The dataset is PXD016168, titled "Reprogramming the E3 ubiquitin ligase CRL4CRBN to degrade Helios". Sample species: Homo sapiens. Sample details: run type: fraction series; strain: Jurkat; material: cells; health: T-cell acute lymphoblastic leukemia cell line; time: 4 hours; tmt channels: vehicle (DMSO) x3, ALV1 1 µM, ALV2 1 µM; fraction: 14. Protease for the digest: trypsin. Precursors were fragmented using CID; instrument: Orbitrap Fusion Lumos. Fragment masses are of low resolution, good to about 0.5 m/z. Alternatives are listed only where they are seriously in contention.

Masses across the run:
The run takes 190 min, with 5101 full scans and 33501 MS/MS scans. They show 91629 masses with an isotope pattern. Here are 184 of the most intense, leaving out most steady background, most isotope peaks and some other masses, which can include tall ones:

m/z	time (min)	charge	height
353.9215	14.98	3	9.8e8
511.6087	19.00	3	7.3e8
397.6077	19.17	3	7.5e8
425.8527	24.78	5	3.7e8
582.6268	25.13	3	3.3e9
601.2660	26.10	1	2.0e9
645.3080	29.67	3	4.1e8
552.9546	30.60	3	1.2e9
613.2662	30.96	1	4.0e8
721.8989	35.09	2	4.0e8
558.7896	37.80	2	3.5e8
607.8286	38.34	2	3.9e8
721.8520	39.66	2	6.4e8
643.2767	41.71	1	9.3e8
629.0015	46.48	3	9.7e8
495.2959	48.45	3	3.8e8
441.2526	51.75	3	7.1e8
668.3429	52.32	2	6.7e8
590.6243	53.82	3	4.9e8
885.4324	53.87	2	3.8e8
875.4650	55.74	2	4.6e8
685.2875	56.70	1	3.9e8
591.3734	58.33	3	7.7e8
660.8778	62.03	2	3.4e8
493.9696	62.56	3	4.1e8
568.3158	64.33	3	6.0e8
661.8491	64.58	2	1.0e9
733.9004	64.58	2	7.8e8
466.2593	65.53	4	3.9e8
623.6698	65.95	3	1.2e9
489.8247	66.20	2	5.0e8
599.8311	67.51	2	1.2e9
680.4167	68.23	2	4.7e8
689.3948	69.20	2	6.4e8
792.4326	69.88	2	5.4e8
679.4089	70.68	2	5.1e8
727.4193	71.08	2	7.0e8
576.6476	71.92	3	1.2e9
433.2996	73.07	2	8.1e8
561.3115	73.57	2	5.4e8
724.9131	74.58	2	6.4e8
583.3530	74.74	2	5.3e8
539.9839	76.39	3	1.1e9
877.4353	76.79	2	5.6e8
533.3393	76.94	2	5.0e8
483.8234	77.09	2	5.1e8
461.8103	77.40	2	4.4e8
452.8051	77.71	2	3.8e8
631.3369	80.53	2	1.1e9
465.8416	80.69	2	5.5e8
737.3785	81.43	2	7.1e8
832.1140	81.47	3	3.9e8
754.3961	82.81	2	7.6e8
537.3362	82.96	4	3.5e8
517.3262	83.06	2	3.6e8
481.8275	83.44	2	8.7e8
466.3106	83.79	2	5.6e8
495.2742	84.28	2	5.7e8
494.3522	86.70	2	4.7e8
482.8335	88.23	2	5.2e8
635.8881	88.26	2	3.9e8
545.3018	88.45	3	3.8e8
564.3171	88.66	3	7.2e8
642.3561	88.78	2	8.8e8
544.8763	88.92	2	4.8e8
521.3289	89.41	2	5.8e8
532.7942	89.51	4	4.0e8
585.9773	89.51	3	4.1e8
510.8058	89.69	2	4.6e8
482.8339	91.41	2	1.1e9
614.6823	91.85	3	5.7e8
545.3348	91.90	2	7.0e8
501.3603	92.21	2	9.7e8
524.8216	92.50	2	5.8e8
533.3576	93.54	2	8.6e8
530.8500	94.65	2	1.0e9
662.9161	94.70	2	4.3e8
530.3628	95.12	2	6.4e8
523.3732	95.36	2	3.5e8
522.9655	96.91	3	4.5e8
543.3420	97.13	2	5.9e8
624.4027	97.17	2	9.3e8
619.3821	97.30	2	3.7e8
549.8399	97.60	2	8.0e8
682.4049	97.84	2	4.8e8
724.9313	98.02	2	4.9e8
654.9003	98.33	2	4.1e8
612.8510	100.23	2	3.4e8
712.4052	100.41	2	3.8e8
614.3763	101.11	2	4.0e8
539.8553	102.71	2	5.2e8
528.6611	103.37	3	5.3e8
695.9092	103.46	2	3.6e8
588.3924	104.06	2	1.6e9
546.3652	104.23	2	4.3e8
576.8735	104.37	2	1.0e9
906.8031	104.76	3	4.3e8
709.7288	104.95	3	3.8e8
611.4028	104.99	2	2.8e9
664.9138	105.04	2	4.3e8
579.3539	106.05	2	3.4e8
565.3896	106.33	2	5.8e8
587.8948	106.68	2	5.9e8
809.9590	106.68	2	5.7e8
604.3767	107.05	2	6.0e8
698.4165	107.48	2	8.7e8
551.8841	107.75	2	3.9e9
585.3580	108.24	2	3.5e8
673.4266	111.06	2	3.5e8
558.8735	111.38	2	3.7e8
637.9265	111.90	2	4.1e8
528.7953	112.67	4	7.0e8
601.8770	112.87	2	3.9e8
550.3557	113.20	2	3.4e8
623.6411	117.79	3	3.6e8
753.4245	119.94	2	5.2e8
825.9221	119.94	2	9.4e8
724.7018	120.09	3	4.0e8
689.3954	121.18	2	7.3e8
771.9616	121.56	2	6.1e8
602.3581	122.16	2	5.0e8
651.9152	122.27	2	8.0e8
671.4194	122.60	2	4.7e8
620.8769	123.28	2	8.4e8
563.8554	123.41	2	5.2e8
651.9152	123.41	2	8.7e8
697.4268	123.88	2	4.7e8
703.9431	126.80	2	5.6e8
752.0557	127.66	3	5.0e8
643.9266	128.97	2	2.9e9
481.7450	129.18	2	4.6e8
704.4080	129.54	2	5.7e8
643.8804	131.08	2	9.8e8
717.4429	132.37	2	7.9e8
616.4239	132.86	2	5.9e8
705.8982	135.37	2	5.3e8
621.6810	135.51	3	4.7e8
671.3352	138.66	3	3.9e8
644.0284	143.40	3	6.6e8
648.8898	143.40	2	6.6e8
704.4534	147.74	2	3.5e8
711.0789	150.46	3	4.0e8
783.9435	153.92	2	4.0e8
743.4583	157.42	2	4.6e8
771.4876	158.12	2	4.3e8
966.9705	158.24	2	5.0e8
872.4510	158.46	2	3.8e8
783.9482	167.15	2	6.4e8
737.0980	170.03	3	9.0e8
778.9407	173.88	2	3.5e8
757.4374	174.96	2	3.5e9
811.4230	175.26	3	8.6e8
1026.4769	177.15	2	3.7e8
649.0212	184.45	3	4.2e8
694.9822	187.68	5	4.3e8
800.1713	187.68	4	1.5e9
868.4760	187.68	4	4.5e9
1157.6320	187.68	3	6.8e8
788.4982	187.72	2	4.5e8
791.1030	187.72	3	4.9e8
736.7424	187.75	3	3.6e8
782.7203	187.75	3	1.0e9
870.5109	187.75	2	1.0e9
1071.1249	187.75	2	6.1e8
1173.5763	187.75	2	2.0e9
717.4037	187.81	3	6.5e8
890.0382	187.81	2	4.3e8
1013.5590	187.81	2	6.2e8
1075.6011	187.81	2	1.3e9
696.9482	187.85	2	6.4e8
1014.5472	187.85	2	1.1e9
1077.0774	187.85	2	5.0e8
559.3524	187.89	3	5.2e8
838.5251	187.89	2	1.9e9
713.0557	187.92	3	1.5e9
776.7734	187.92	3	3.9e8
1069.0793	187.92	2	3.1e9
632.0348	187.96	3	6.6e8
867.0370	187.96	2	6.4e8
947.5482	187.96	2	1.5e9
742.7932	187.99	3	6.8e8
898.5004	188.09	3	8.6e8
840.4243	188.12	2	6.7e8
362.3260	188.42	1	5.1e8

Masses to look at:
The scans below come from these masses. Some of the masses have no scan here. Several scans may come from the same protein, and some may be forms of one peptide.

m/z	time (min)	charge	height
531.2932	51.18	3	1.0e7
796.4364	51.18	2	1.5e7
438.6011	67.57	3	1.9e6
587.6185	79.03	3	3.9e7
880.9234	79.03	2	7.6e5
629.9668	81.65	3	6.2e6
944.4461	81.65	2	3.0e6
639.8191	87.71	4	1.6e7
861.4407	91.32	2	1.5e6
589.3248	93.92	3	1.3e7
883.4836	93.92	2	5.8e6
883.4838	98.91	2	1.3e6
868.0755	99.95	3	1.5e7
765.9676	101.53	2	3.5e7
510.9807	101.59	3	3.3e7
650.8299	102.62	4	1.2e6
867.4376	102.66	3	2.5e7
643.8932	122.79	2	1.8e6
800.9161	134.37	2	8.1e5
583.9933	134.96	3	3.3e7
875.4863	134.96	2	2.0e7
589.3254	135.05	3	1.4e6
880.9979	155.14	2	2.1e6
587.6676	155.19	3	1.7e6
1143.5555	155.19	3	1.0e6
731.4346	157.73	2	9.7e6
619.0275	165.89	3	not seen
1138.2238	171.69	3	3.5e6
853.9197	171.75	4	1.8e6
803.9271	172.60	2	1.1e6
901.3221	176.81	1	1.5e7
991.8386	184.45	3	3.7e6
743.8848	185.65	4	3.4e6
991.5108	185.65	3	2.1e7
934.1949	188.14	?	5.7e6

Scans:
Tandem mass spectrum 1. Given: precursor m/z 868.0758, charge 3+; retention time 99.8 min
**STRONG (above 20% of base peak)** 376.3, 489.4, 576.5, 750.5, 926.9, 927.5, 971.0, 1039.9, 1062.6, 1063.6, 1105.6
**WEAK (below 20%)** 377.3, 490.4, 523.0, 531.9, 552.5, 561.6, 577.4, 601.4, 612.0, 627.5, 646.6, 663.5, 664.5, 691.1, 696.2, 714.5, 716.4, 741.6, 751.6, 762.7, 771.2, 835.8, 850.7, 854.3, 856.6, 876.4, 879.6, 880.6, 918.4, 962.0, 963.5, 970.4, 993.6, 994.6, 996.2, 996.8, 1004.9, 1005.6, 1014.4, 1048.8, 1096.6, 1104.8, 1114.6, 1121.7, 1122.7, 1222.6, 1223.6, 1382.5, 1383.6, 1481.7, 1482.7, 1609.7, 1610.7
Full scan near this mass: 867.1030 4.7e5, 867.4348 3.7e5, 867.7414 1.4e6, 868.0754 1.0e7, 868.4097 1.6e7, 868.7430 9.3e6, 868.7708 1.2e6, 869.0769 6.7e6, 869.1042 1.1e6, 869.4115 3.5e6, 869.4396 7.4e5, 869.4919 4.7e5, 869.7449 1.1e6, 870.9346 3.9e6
Fragment assignments: y1 376.3, y2 489.4, y3 576.5, y4 663.5, y5 750.5, y6 879.6, y7 993.6, y8 1121.7, y8++ 561.6, y10++ 691.1, y11++ 771.2, b3 601.4, b4 716.4, b5 876.4, b6 963.5, b7 1062.6, b8 1222.6, b9 1382.5, b10 1481.7, b10++ 741.6, b11 1609.7, b13++ 926.9, b14++ 970.4, b15-H2O++ 1004.9, y1 isotope 377.3, y2 isotope 490.4, y3 isotope 577.4, y4 isotope 664.5, y5 isotope 751.6, y6 isotope 880.6, y7 isotope 994.6, b7 isotope 1063.6, y8 isotope 1122.7, b8 isotope 1223.6, b9 isotope 1383.6
Peptide matches:
* (tmt)-GQWDC(cam)SVC(cam)C(cam)VQNESSSLK(tmt) | very strong, 99%
Protein: E3 SUMO-protein ligase RanBP2 (RANBP2, P49792)

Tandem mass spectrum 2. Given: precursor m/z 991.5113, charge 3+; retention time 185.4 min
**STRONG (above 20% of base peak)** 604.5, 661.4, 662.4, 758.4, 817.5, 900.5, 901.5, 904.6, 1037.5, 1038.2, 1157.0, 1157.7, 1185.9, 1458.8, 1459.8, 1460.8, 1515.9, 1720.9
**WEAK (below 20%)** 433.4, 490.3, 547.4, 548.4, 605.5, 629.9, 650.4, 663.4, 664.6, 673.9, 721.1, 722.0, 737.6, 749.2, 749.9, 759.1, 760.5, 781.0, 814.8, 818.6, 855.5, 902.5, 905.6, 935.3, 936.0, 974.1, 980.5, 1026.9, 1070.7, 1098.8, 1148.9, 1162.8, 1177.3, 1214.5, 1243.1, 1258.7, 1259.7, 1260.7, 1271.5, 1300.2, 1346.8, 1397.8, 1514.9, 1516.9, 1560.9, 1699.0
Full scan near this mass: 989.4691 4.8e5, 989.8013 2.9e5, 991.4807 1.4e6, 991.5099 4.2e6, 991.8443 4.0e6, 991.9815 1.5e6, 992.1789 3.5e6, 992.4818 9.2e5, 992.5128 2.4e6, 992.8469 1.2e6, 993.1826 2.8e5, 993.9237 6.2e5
Fragment assignments: y2 433.4, y3 490.3, y4 547.4, y5 604.5, y6 661.4, y7 760.5, y8 817.5, y9 904.6, y14 1346.8, y14++ 673.9, y16 1514.9, y16++ 758.4, y17++ 814.8, y21++ 1037.5, b4 650.4, b5 737.6, b6 900.5, b11 1458.8, b16++ 935.3, b9 or y13-NH3 1258.7, y4 isotope 548.4, y5 isotope 605.5, y6 isotope 662.4, y8 isotope 818.6, y9 isotope 905.6
Peptide matches:
* (tmt)-ESGFSYPNFSLPAANGLSSGVGGGGGK(tmt) | very strong, 99%
Protein: Nuclear pore complex protein Nup153 (NUP153, P49790)

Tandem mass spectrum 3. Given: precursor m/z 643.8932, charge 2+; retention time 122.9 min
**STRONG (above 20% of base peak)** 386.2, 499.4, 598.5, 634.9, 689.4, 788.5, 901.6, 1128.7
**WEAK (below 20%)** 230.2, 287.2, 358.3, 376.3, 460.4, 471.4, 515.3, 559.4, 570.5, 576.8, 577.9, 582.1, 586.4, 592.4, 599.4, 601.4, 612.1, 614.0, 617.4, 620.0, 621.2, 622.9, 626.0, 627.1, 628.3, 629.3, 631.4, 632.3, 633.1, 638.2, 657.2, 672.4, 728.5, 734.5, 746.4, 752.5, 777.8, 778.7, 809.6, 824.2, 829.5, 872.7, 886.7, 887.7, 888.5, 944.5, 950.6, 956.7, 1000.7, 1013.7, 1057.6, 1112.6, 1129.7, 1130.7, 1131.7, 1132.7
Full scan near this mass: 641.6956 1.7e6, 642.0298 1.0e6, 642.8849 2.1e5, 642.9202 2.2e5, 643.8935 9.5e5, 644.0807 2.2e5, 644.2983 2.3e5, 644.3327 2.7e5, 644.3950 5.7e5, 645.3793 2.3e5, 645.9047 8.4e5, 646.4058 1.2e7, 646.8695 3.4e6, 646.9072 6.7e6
Fragment assignments: y6 592.4, y7 689.4, y8 788.5, y9 901.6, y10 1000.7, b1 287.2, b2 386.2, b3 499.4, b4 598.5, b6 752.5, b7 809.6, b8 956.7, b9 1013.7, b10 1112.6, y4-H2O 460.4, y7-NH3 672.4, b6-H2O 734.5, a2 358.3, a3 471.4, a4 570.5, precursor-H2O++ 634.9, b4 isotope 599.4
Peptide matches:
* (tmt)-GVLVPGGFGVR | very strong, 99%
Protein: CTP synthase 1 (CTPS1, P17812)

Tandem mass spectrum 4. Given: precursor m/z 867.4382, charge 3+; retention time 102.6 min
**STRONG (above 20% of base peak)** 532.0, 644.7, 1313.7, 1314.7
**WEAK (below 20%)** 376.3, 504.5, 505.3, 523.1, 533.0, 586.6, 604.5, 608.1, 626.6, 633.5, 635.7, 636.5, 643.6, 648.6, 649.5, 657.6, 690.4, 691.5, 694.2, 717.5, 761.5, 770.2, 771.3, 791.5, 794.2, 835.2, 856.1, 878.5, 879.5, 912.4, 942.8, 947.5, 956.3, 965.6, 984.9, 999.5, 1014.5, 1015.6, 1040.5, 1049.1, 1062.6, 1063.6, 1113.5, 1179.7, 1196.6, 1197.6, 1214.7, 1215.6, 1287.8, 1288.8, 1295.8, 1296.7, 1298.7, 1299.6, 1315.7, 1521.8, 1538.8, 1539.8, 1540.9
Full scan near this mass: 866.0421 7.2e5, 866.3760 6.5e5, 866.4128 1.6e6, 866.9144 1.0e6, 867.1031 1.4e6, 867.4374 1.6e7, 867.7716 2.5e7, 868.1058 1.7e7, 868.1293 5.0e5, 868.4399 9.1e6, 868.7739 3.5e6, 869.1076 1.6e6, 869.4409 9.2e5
Fragment assignments: y1 376.3, y2 504.5, y3 633.5, y4 690.4, y5 791.5, y6 878.5, y8 1062.6, y8++ 532.0, y10 1287.8, y10++ 644.7, y11++ 694.2, b10 1214.7, b11 1313.7, b11++ 657.6, b13 1538.8, b19++ 1049.1, b11-H2O 1295.8, b11-NH3 1296.7, y4 isotope 691.5, y6 isotope 879.5, y8 isotope 1063.6, y10 isotope 1288.8
Peptide matches:
* ENFC(cam)NIHVSLVPQPSSTGEQK(tmt) | very strong, 99%
Protein: CTP synthase 1 (CTPS1, P17812)

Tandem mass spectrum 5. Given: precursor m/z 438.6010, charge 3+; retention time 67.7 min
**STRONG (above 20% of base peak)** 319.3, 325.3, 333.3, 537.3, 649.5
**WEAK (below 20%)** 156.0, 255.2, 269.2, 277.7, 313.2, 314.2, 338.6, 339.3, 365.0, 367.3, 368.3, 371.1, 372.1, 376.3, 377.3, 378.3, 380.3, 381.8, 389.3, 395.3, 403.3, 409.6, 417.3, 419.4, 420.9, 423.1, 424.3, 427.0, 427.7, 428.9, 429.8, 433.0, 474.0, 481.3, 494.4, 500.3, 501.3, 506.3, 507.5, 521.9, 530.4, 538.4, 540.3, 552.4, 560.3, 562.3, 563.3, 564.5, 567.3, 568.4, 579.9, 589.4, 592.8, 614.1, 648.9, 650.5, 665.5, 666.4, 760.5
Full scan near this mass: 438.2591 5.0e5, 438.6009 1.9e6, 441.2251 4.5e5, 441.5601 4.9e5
Fragment assignments: y1 156.0, y2 255.2, y3 368.3, y4 481.3, y5 552.4, y6 649.5, y6++ 325.3, y7++ 389.3, b1 367.3, b2 424.3, b3 537.3, b3++ 269.2, b4 665.5, b4++ 333.3, b5++ 381.8, b6++ 417.3, b7++ 474.0, b8++ 530.4, b9++ 579.9, y7-H2O++ 380.3, a1 339.3, precursor-H2O+++ 433.0, b3 isotope 538.4, y6 isotope 650.5, b4 isotope 666.4
Peptide matches:
* (tmt)-HGLQPALLVH | very strong, 99%
Protein: E3 SUMO-protein ligase RanBP2 (RANBP2, P49792) (or a close relative)

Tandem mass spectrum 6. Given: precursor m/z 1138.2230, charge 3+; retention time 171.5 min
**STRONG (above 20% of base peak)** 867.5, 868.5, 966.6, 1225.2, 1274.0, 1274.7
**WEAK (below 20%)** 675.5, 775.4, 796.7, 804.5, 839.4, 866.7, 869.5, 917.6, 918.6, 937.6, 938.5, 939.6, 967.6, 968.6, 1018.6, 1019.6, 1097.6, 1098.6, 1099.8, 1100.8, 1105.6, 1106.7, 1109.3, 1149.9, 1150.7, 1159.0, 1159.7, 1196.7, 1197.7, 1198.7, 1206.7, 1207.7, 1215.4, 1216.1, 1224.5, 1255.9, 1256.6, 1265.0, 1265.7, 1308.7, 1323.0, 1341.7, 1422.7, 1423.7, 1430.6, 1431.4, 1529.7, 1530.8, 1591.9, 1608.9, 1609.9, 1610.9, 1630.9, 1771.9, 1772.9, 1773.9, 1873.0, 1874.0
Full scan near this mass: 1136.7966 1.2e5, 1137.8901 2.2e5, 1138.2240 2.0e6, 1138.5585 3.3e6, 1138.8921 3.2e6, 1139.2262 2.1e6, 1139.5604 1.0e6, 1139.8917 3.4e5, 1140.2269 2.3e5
Fragment assignments: y5 867.5, y6 966.6, y7 1097.6, y8 1196.7, b4 675.5, b5 804.5, b6 917.6, b7 1018.6, b8 1105.6, b9 1206.7, b11 1422.7, b13 1608.9, b14 1771.9, b15 1873.0, b20++ 1159.0, b21++ 1224.5, b22++ 1274.0, y9-NH3 1308.7, b13-NH3 1591.9, b22-H2O++ 1265.0, y5 isotope 868.5, y6 isotope 967.6, b8 isotope 1106.7, b9 isotope 1207.7, b14 isotope 1772.9
Peptide matches:
* (tmt)-SQTEEITSTTDSVYTGGTEVMVPSFC(cam)K(tmt) | very strong, 99%
Protein: E3 SUMO-protein ligase RanBP2 (RANBP2, P49792)

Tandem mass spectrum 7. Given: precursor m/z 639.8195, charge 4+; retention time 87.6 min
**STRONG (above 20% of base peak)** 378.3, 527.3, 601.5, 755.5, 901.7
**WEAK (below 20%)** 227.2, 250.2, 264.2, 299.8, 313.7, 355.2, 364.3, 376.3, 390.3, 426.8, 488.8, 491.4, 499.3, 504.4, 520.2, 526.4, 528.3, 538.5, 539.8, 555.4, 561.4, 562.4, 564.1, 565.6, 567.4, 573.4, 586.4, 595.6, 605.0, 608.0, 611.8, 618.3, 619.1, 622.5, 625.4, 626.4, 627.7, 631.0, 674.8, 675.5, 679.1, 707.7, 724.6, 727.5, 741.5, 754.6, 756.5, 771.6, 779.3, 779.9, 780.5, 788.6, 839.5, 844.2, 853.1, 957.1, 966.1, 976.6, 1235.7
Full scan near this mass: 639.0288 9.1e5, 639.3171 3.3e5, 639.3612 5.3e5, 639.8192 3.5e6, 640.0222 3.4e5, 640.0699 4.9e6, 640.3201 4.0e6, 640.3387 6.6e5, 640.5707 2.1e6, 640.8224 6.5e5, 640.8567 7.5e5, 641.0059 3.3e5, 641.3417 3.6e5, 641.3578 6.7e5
Fragment assignments: y5 625.4, y7 839.5, y8 976.6, y8++ 488.8, y10 1235.7, y10++ 618.3, y11++ 674.8, y13++ 788.6, y14++ 853.1, y15++ 901.7, y15+++ 601.5, y16++ 966.1, b1 390.3, b2 527.3, b3 626.4, b4 755.5, b4++ 378.3, b5++ 426.8, b6++ 491.4, b7++ 555.4, b8++ 605.0, b10++ 741.5, a2 499.3, a4 727.5, y12++ or y6 724.6, b2 isotope 528.3, b4 isotope 756.5
Peptide matches:
* (tmt)-C(cam)HVEPEQVIC(cam)VHDVSSIYR | very strong, 99%
Protein: CTP synthase 1 (CTPS1, P17812)

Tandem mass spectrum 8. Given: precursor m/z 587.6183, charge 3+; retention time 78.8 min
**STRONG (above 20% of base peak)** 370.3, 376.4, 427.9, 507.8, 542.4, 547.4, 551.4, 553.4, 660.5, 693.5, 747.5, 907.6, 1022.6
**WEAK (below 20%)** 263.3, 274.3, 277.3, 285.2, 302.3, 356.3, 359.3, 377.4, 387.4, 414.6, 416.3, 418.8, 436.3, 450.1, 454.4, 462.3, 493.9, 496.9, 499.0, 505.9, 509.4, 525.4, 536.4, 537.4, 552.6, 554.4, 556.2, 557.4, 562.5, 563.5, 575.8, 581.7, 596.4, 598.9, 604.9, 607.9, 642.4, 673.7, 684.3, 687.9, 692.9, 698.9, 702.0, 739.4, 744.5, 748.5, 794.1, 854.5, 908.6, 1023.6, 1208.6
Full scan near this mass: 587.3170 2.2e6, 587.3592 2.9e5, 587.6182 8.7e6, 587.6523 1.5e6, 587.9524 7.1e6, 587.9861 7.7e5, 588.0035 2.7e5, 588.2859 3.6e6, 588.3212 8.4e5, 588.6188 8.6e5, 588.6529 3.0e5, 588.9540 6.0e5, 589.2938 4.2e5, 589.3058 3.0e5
Fragment assignments: y2 274.3, y3 387.4, y4 547.4, y5 660.5, y6 747.5, y7 907.6, y7++ 454.4, y8 1022.6, y9 1208.6, y9++ 604.9, y11++ 702.0, b1 359.3, b2 416.3, b3 553.4, b3++ 277.3, b4 739.4, b5 854.5, b5++ 427.9, b6++ 507.8, b7++ 551.4, b8++ 607.9, b9++ 687.9, b10++ 744.5, b11++ 794.1, y5-H2O 642.4, y11-H2O++ 692.9, b7-H2O++ 542.4, b8-H2O++ 598.9, a3 525.4, y3-NH3 or b4++ 370.3, precursor-H2O+++ 581.7, b3 isotope 554.4, y6 isotope 748.5, y7 isotope 908.6, y8 isotope 1023.6
Peptide matches:
* (tmt)-EGHWDC(cam)SIC(cam)LVR | very strong, 99%
Protein: E3 SUMO-protein ligase RanBP2 (RANBP2, P49792)

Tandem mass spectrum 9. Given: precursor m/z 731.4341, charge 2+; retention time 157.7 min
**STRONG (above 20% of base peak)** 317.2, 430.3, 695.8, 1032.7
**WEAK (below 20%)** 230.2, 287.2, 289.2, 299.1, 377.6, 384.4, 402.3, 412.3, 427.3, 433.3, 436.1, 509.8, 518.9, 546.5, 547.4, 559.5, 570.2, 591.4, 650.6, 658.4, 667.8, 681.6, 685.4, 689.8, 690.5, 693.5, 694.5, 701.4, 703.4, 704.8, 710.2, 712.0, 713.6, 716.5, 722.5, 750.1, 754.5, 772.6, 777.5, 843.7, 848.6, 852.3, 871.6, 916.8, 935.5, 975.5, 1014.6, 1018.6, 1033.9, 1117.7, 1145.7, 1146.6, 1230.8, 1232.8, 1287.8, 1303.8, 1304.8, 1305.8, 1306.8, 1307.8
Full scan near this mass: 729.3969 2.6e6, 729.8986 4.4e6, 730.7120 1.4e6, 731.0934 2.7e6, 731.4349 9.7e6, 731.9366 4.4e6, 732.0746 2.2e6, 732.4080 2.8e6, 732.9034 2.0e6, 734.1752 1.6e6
Fragment assignments: y5 591.4, y6 690.5, y7 777.5, y8 848.6, y10 1032.7, y11 1145.7, b1 317.2, b2 430.3, b5 685.4, b6 772.6, b7 871.6, b8 1018.6, b9 1117.7, b10 1230.8, b11 1287.8, y4-NH3 427.3, y10-H2O 1014.6, b2-H2O 412.3, b6-H2O 754.5, a1 289.2, a2 402.3, precursor-H2O++ 722.5, y10 isotope 1033.9, y11 isotope 1146.6
Peptide matches:
* (tmt)-SLPSASVFVLGR | very strong, 99%
Protein: Nuclear pore complex protein Nup153 (NUP153, P49790)

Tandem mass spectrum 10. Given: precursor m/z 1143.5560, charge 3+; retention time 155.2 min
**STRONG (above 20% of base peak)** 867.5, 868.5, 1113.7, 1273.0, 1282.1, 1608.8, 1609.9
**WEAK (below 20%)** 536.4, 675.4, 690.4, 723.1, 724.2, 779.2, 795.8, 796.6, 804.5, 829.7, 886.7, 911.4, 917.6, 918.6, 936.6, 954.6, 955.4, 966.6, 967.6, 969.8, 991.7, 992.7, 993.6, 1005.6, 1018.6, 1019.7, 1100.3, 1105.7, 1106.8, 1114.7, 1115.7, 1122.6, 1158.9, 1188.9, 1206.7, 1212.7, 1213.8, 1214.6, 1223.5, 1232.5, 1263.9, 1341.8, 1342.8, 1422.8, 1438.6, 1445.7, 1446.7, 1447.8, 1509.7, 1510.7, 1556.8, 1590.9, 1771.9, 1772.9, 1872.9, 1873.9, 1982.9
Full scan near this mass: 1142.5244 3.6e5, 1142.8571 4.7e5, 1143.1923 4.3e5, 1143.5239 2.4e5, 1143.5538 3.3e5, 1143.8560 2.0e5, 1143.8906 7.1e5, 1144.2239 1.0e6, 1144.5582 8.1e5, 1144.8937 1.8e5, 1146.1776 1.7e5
Relative to scan 6, the neutral mass is about 16.00 Da heavier. The peaks in common include scan 6's b8, b9, b11, b13, b14, b15, y5 and y6. Moved by the same mass, divided by the ion's charge: scan 6's b21++ to 1232.5, b22++ to 1282.1, y7 to 1113.7, y8 to 1212.7.
Fragment assignments: y2 536.4, y5 867.5, y6 966.6, y7 1113.7, y8 1212.7, y9 1341.8, y12++ 779.2, y13++ 829.7, b4 675.4, b5 804.5, b6 917.6, b7 1018.6, b8 1105.7, b9 1206.7, b11 1422.8, b12 1509.7, b13 1608.8, b14 1771.9, b14++ 886.7, b15 1872.9, b21++ 1232.5, b22++ 1282.1, b13-H2O 1590.9, b19-H2O++ 1100.3, b21-H2O++ 1223.5, b22-H2O++ 1273.0, y5 isotope 868.5, b6 isotope 918.6, y6 isotope 967.6, b7 isotope 1019.7, b8 isotope 1106.8, y7 isotope 1114.7, y9 isotope 1342.8, b12 isotope 1510.7, b13 isotope 1609.9, b14 isotope 1772.9, b15 isotope 1873.9
Peptide matches:
* (tmt)-SQTEEITSTTDSVYTGGTEVM(ox)VPSFC(cam)K(tmt) | very strong, 99%
Protein: E3 SUMO-protein ligase RanBP2 (RANBP2, P49792)

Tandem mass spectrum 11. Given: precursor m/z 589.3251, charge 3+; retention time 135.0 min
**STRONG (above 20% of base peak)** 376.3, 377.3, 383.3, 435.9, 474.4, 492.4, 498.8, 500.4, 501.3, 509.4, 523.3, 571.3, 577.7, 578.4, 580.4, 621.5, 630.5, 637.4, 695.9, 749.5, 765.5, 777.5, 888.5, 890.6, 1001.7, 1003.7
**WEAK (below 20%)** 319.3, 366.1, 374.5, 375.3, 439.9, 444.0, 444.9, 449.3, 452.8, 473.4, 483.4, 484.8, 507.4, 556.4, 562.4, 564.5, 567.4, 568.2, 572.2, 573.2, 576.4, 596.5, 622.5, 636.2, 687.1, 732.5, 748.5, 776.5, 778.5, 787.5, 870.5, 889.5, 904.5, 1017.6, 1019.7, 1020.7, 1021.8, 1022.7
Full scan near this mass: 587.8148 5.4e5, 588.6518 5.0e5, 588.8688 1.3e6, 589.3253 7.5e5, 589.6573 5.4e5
Fragment assignments: y1 376.3, y2 523.3, y3 637.4, y3++ 319.3, y4 765.5, y5++ 439.9, b5 787.5, b6 888.5, b6++ 444.9, b7 1001.7, b10++ 695.9, y4-NH3 748.5, b6-H2O 870.5, b7-H2O++ 492.4, b10-H2O++ 687.1, y1 isotope 377.3, b6 isotope 889.5
Peptide matches:
* (tmt)-ITPDMTLQNM(ox)K(tmt) | very strong, 98%
Protein: E3 SUMO-protein ligase RanBP2 (RANBP2, P49792)

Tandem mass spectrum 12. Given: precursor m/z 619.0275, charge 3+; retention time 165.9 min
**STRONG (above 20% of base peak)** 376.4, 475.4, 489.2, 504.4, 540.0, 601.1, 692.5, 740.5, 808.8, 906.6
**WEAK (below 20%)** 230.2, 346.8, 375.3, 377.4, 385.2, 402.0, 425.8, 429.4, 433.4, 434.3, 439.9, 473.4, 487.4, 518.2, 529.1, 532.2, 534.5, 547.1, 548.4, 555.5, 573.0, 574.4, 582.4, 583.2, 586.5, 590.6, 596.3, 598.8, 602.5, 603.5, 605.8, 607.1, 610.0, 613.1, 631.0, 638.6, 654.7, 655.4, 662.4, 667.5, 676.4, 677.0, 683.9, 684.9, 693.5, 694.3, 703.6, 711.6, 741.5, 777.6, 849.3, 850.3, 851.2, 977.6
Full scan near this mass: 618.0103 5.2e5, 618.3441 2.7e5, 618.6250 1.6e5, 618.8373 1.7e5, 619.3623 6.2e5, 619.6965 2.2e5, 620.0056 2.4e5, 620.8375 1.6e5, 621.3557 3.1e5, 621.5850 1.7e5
Fragment assignments: y1 376.4, y2 504.4, y4 777.6, y5 906.6, y6 977.6, y6++ 489.2, y7++ 582.4, b3 555.5, b4 692.5, b4++ 346.8, b5++ 439.9, b6++ 475.4, b7++ 540.0, b9++ 676.4, b10++ 740.5, y2-NH3 487.4, y1 isotope 377.4, b4 isotope 693.5
Peptide matches:
* (tmt)-LLVHWAEC(cam)LQK(tmt) | very strong, 99%
Protein: E3 SUMO-protein ligase RanBP2 (RANBP2, P49792)

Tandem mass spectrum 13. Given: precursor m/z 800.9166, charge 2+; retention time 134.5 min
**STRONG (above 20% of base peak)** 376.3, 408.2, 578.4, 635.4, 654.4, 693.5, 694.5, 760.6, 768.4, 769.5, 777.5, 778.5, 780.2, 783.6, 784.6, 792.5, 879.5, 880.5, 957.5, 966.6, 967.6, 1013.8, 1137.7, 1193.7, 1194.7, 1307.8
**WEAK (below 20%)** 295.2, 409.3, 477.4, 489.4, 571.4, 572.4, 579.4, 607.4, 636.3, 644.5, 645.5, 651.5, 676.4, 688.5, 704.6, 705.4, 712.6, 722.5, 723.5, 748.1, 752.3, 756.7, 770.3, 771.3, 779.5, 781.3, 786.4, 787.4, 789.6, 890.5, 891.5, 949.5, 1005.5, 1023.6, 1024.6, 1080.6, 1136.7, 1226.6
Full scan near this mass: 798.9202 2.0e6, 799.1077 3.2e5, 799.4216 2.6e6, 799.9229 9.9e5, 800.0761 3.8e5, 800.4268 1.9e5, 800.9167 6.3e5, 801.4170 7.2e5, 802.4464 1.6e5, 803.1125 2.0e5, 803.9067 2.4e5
Fragment assignments: y1 376.3, y2 477.4, y3 578.4, y4 693.5, y5 879.5, y6 966.6, y8 1136.7, y9 1193.7, b2 295.2, b3 408.2, b6 635.4, b7 722.5, b9 1023.6, y4-NH3 676.4, y6-NH3 949.5, b8-H2O 890.5, b9-H2O 1005.5, a6 607.4
Peptide matches:
* M(ox)FIGGLSWDTTK(tmt) | very strong, 99%
Protein: Heterogeneous nuclear ribonucleoprotein D0 (HNRNPD, Q14103)

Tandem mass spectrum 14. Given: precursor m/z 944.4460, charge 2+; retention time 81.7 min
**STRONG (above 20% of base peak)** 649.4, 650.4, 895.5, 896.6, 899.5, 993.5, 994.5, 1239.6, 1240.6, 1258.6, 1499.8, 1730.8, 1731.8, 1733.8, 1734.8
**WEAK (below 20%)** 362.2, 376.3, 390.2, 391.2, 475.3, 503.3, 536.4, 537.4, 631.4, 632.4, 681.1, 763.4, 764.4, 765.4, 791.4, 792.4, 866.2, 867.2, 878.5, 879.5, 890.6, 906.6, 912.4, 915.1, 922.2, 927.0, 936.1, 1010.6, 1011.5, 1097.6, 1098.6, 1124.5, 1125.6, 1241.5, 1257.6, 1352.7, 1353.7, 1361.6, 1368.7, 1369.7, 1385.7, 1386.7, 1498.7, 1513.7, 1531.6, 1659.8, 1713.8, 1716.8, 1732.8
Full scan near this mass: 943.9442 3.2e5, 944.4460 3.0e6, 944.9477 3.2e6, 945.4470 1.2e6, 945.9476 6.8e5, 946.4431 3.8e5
Fragment assignments: y1 376.3, y2 536.4, y3 649.4, y4 764.4, y5 895.5, y6 1010.6, y7 1097.6, y8 1257.6, y9 1385.7, y10 1498.7, b1 390.2, b2 503.3, b3 631.4, b4 791.4, b6 993.5, b7 1124.5, b8 1239.6, b9 1352.7, y8-NH3 1240.6, y9-NH3 1368.7, a1 362.2, a2 475.3, a4 763.4, b1 isotope 391.2, y4 isotope 765.4, y8-NH3 isotope 1241.5
Peptide matches:
* (tmt)-C(cam)LQC(cam)SDMDLC(cam)K(tmt) | very strong, 99%
Protein: Zinc finger ZZ-type and EF-hand domain-containing protein 1 (ZZEF1, O43149)

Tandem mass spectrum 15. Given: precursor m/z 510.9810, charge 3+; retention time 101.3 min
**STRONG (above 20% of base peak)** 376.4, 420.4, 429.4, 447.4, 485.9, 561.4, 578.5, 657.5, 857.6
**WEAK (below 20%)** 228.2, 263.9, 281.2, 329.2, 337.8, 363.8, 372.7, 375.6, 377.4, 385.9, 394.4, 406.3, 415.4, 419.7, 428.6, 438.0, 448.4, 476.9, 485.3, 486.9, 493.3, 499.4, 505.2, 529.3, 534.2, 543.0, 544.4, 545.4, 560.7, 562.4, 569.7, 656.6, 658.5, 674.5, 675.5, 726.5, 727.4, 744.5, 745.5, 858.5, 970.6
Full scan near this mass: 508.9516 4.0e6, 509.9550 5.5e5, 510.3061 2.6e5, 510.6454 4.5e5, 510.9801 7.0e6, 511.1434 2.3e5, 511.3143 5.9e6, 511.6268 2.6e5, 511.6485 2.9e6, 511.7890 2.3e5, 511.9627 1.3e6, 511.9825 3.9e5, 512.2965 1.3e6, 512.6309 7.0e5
Fragment assignments: y1 376.4, y2 447.4, y3 561.4, y3++ 281.2, y4 674.5, y4++ 337.8, y5++ 394.4, b4 657.5, b5 744.5, b5++ 372.7, b6 857.6, b7 970.6, b7++ 485.9, b8++ 543.0, b9++ 578.5, y3-NH3 544.4, b5-H2O 726.5, b5-H2O++ 363.8, b6-H2O++ 420.4, b6++ or y2-H2O 429.4, precursor-H2O+++ 505.2, y1 isotope 377.4, y2 isotope 448.4, y3-NH3 isotope 545.4, y3 isotope 562.4, b4 isotope 658.5, y4 isotope 675.5, b5 isotope 745.5, b6 isotope 858.5
Peptide matches:
* (tmt)-EVAQSLLNAK(tmt) | very strong, 99%
Protein: Kinetochore protein Spc24 (SPC24, Q8NBT2)

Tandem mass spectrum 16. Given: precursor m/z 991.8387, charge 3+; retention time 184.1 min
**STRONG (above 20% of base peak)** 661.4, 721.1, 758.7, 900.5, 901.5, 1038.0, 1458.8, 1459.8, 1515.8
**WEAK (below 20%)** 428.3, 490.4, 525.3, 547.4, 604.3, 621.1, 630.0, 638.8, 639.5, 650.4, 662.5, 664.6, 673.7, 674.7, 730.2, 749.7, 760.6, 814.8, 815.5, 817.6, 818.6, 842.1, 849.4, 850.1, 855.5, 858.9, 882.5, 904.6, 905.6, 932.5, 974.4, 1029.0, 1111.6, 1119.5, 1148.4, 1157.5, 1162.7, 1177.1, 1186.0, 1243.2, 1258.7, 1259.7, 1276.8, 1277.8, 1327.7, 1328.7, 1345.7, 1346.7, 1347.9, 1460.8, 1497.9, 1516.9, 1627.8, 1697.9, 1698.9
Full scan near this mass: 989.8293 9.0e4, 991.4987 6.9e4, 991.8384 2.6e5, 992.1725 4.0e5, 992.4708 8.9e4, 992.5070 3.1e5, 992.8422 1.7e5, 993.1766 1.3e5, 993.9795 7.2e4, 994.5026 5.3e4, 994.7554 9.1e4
Relative to scan 2, this peptide measures about 0.98 Da heavier. Recurring here: scan 2's y3, y4, y5, y6, y7, y8, y9 and y16++.
Fragment assignments: y3 490.4, y4 547.4, y5 604.3, y6 661.4, y7 760.6, y8 817.6, y9 904.6, y13 1276.8, y16 1515.8, y16++ 758.7, y18++ 858.9, y21++ 1038.0, y23++ 1162.7, b4 650.4, b6 900.5, b8 1111.6, b9 1258.7, b10 1345.7, b11 1458.8, b14 1697.9, b21++ 1157.5, y16-H2O 1497.9, y16-H2O++ 749.7, y18-NH3 1698.9, b2-H2O 428.3, b6-H2O 882.5, b10-H2O 1327.7, b10-NH3 1328.7, y13-H2O++ or b9++ 630.0, y6 isotope 662.5, y8 isotope 818.6, b6 isotope 901.5, y13 isotope 1277.8, b10 isotope 1346.7, b11 isotope 1459.8, y16 isotope 1516.9
Peptide matches:
* (tmt)-ESGFSYPNFSLPAAN(deam)GLSSGVGGGGGK(tmt) | moderate, 65%
Protein: Nuclear pore complex protein Nup153 (NUP153, P49790), if the peptide is right

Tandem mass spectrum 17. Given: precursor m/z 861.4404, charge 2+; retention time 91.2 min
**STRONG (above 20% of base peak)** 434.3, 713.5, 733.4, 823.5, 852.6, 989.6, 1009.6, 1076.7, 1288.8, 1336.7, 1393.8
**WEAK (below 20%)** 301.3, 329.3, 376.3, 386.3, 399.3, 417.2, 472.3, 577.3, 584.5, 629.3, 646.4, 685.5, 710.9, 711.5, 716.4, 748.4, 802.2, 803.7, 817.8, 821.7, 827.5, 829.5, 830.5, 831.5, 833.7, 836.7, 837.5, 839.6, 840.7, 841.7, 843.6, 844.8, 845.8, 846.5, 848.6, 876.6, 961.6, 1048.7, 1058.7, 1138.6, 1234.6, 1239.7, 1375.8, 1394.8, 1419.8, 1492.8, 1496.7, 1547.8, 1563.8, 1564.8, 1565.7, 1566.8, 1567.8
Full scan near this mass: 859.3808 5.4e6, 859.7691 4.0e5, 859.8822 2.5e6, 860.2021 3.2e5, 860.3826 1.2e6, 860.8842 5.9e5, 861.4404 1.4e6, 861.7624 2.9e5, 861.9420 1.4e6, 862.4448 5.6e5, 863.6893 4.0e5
Fragment assignments: y3 434.3, y5 646.4, y6 733.4, y7 846.5, y8 1009.6, y9 1138.6, y10 1239.7, y11 1336.7, y12 1393.8, b1 329.3, b2 386.3, b4 584.5, b5 713.5, b6 876.6, b7 989.6, b8 1076.7, b10 1288.8, b11 1419.8, b12 1547.8, y5-NH3 629.3, y6-NH3 716.4, y7-NH3 829.5, y12-H2O 1375.8, b8-H2O 1058.7, a1 301.3, a5 685.5, a6 848.6, a7 961.6, a8 1048.7, precursor-H2O++ 852.6, y7-NH3 isotope 830.5, y12 isotope 1394.8
Peptide matches:
* (tmt)-VGPTEYLSPDMQR | very strong, 99%
Protein: Homeobox and leucine zipper protein Homez (HOMEZ, Q8IX15)

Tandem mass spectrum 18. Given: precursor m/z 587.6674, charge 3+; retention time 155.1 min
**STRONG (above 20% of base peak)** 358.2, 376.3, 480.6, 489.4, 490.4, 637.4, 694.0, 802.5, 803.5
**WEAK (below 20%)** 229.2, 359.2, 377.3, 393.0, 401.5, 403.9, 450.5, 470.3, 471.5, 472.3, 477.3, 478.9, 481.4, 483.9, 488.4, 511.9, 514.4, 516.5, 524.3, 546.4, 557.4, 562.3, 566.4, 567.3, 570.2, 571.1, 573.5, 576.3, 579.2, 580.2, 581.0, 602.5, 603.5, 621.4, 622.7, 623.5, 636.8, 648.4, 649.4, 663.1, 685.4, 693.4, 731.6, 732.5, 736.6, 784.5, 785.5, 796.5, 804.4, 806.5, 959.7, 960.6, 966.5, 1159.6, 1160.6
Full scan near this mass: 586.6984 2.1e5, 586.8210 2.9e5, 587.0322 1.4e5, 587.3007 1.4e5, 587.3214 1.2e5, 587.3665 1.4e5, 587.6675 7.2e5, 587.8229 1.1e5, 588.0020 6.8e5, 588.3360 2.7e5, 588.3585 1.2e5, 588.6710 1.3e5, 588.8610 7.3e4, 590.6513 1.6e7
Fragment assignments: y1 376.3, y2 489.4, y3 602.5, y4 731.6, y6 959.7, y6++ 480.6, b6 802.5, b9 1159.6, b10++ 636.8, b11++ 693.4, y1-H2O 358.2, b5-H2O 685.4, b6-H2O 784.5, y6-H2O++ or y2-H2O 471.5, y1-H2O isotope 359.2, y1 isotope 377.3, y2 isotope 490.4, y3 isotope 603.5
Peptide matches:
* (tmt)-VDGDSVPMEILK(tmt) | very strong, 99%
Protein: Zinc finger ZZ-type and EF-hand domain-containing protein 1 (ZZEF1, O43149)

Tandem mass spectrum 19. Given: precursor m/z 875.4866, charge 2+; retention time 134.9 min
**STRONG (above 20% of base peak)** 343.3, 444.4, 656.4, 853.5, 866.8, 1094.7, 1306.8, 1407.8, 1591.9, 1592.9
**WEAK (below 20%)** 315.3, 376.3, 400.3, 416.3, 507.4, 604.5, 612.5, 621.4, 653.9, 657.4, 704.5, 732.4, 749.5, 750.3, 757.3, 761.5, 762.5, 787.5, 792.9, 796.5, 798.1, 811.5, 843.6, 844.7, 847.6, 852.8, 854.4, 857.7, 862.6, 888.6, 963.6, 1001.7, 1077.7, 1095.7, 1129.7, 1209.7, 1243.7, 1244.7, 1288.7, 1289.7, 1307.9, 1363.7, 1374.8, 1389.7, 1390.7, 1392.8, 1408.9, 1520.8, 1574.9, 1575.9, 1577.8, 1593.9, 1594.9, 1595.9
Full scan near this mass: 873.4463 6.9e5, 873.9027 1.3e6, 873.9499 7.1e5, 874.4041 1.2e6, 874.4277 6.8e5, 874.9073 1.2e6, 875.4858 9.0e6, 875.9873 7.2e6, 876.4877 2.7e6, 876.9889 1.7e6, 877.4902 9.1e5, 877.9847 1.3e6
Relative to scan 11, this peptide measures about 15.99 Da lighter. Shared peaks include that scan's b5, b6, b7 and y1. Shifted by that mass: that scan's y2 to 507.4, y3 to 621.4, y4 to 749.5.
Fragment assignments: y1 376.3, y2 507.4, y3 621.4, y4 749.5, y5 862.6, y6 963.6, y7 1094.7, y8 1209.7, y9 1306.8, y9++ 653.9, y10 1407.8, y10++ 704.5, b1 343.3, b2 444.4, b4 656.4, b5 787.5, b6 888.6, b7 1001.7, b8 1129.7, b9 1243.7, b10 1374.8, y4-NH3 732.4, y7-NH3 1077.7, y9-H2O 1288.7, y9-NH3 1289.7, y10-H2O 1389.7, y10-NH3 1390.7, a1 315.3, a2 416.3, precursor-H2O++ 866.8, b4 isotope 657.4, y4 isotope 750.3, y7 isotope 1095.7, b9 isotope 1244.7, y9 isotope 1307.9, y10 isotope 1408.9
Peptide matches:
* (tmt)-ITPDMTLQNMK(tmt) | very strong, 99%
Protein: E3 SUMO-protein ligase RanBP2 (RANBP2, P49792)

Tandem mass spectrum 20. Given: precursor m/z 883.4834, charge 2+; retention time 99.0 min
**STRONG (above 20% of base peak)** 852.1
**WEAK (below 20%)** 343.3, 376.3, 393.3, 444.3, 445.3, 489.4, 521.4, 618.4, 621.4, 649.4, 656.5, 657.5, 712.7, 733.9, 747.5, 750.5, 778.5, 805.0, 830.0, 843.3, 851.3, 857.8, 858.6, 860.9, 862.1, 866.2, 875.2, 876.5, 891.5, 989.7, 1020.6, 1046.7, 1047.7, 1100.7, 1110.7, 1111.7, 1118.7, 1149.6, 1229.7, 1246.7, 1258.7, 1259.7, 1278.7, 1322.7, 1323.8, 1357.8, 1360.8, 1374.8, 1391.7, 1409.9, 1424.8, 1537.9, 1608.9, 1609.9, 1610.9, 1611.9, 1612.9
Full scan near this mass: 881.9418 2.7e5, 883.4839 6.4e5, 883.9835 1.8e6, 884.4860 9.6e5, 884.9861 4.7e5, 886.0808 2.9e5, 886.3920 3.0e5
Compared with scan 19, this peptide measures about 15.99 Da heavier. The peaks in common include scan 19's b2, b4, y1 and y3. Moved by the same mass: scan 19's b9 to 1259.7.
Fragment assignments: y1 376.3, y3 621.4, b2 444.3, b4 656.5, b9 1259.7, y2-H2O 489.4, a7 989.7, b2 isotope 445.3
Peptide matches:
* (tmt)-ITPDM(ox)TLQNMK(tmt) | strong, 90%
Protein: E3 SUMO-protein ligase RanBP2 (RANBP2, P49792)

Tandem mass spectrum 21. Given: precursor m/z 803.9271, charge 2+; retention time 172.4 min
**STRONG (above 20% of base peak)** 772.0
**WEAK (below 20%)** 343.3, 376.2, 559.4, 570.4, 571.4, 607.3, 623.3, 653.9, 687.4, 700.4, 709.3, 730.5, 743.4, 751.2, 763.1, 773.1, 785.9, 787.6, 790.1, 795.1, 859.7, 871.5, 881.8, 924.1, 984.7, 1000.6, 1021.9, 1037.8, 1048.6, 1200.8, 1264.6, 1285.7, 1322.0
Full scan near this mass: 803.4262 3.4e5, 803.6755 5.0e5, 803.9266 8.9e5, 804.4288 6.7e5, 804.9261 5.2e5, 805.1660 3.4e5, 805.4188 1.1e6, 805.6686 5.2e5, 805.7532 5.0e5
Fragment assignments: y4 607.3, y8 1048.6, y10 1264.6, b3 559.4, b5 743.4, b6 871.5, b7 1000.6, precursor-H2O++ 795.1
Peptide matches:
* (tmt)-ITDAIQEWVM(ox)R | strong, 90%
Protein: CTP synthase 1 (CTPS1, P17812)

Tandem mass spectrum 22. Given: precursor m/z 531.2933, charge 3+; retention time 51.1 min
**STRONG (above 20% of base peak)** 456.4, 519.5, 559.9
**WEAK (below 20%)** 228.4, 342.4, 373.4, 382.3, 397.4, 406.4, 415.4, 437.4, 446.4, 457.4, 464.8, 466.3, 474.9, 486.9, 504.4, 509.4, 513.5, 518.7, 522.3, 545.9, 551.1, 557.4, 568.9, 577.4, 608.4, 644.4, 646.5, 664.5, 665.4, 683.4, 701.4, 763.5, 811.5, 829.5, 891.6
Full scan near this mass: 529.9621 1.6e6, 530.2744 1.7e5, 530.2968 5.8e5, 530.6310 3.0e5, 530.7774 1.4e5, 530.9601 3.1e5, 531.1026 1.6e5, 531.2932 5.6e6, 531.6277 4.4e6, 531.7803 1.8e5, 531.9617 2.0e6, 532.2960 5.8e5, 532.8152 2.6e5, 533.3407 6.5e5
Fragment assignments: y4 456.4, y5 557.4, y6 644.4, y7 701.4, y8 829.5, y8++ 415.4, b4 664.5, b5 763.5, b5++ 382.3, b6 891.6, b6++ 446.4, b7++ 474.9, b9++ 568.9, y7-H2O 683.4, y8-H2O++ 406.4, b4-H2O 646.5, b5-H2O++ 373.4, b8-H2O++ 509.4, b9-H2O++ 559.9, y4 isotope 457.4, b4 isotope 665.4
Peptide matches:
* (tmt)-YIASVQGSTPSPR | very strong, 99%
Protein: E3 SUMO-protein ligase RanBP2 (RANBP2, P49792)

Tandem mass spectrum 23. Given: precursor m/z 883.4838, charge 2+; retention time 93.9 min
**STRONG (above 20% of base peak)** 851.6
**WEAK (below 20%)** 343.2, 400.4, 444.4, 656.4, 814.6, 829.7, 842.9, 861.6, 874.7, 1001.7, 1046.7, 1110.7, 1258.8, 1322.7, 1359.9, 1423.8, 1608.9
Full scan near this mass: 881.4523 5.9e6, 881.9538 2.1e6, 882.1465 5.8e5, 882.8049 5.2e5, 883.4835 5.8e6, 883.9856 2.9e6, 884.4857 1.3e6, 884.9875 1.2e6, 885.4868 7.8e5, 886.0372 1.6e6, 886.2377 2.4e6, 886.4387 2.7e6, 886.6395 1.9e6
Compared with scan 19, the neutral mass is about 15.99 Da heavier. Recurring here: scan 19's b1, b2, b4 and b7. Shifted by that mass: that scan's y7 to 1110.7, y9 to 1322.7, y10 to 1423.8.
Fragment assignments: y7 1110.7, y9 1322.7, y10 1423.8, b1 343.2, b2 444.4, b4 656.4, b7 1001.7, y5-NH3 861.6, precursor-H2O++ 874.7
Peptide matches:
* (tmt)-ITPDMTLQNM(ox)K(tmt) | strong, 85%
Protein: E3 SUMO-protein ligase RanBP2 (RANBP2, P49792)

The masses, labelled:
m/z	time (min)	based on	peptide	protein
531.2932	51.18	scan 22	(tmt)-YIASVQGSTPSPR	RANBP2
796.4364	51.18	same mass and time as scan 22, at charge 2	(tmt)-YIASVQGSTPSPR	RANBP2
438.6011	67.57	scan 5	(tmt)-HGLQPALLVH	RANBP2 (or a close relative)
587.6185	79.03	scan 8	(tmt)-EGHWDC(cam)SIC(cam)LVR	RANBP2
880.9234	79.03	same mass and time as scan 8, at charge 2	(tmt)-EGHWDC(cam)SIC(cam)LVR	RANBP2
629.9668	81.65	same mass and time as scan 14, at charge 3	(tmt)-C(cam)LQC(cam)SDMDLC(cam)K(tmt)	ZZEF1
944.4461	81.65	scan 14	(tmt)-C(cam)LQC(cam)SDMDLC(cam)K(tmt)	ZZEF1
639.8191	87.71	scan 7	(tmt)-C(cam)HVEPEQVIC(cam)VHDVSSIYR	CTPS1
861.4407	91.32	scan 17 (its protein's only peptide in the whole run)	(tmt)-VGPTEYLSPDMQR	HOMEZ (rests on one peptide)
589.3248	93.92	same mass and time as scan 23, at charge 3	(tmt)-ITPDMTLQNM(ox)K(tmt)	RANBP2
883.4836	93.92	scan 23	(tmt)-ITPDMTLQNM(ox)K(tmt)	RANBP2
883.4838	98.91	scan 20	(tmt)-ITPDM(ox)TLQNMK(tmt)	RANBP2
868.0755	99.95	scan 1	(tmt)-GQWDC(cam)SVC(cam)C(cam)VQNESSSLK(tmt)	RANBP2
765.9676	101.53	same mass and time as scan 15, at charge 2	(tmt)-EVAQSLLNAK(tmt)	SPC24
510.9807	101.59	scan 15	(tmt)-EVAQSLLNAK(tmt)	SPC24
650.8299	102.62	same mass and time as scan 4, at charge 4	ENFC(cam)NIHVSLVPQPSSTGEQK(tmt)	CTPS1
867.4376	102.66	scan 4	ENFC(cam)NIHVSLVPQPSSTGEQK(tmt)	CTPS1
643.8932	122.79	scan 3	(tmt)-GVLVPGGFGVR	CTPS1
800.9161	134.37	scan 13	M(ox)FIGGLSWDTTK(tmt)	HNRNPD
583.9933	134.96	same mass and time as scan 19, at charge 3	(tmt)-ITPDMTLQNMK(tmt)	RANBP2
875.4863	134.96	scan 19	(tmt)-ITPDMTLQNMK(tmt)	RANBP2
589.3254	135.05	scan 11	(tmt)-ITPDMTLQNM(ox)K(tmt)	RANBP2
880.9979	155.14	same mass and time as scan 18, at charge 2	(tmt)-VDGDSVPMEILK(tmt)	ZZEF1
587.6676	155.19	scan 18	(tmt)-VDGDSVPMEILK(tmt)	ZZEF1
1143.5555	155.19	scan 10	(tmt)-SQTEEITSTTDSVYTGGTEVM(ox)VPSFC(cam)K(tmt)	RANBP2
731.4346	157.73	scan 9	(tmt)-SLPSASVFVLGR	NUP153
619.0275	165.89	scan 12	(tmt)-LLVHWAEC(cam)LQK(tmt)	RANBP2
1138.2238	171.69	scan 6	(tmt)-SQTEEITSTTDSVYTGGTEVMVPSFC(cam)K(tmt)	RANBP2
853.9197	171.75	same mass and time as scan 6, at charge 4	(tmt)-SQTEEITSTTDSVYTGGTEVMVPSFC(cam)K(tmt)	RANBP2
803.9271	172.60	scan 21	(tmt)-ITDAIQEWVM(ox)R	CTPS1
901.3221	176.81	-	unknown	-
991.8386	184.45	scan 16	(tmt)-ESGFSYPNFSLPAAN(deam)GLSSGVGGGGGK(tmt) (uncertain)	NUP153, if the peptide is right
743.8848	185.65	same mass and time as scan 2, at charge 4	(tmt)-ESGFSYPNFSLPAANGLSSGVGGGGGK(tmt)	NUP153
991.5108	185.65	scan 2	(tmt)-ESGFSYPNFSLPAANGLSSGVGGGGGK(tmt)	NUP153
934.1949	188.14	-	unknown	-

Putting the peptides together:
- Scans 1, 5, 6, 8, 10, 11, 12, 19, 20, 22 and 23: 7 peptides of E3 SUMO-protein ligase RanBP2 (RANBP2, P49792). These scans cover residues 11-23, 568-584, 1416-1427, 1783-1800, 2386-2396 and 2766-2792 of its 3224 residues. 1 of the peptides could also come from a close relative.
- Scans 2 and 9: 2 peptides of Nuclear pore complex protein Nup153 (NUP153, P49790). These scans cover residues 422-448 and 1091-1102 of its 1475 residues. Scan 16 may belong here too.
- Scans 3, 4, 7 and 21: 4 peptides of CTP synthase 1 (CTPS1, P17812). These scans cover residues 117-127, 173-193, 234-252 and 366-376 of its 591 residues.
- Scans 14 and 18: 2 peptides of Zinc finger ZZ-type and EF-hand domain-containing protein 1 (ZZEF1, O43149). These scans cover residues 842-853 and 1797-1807 of its 2961 residues.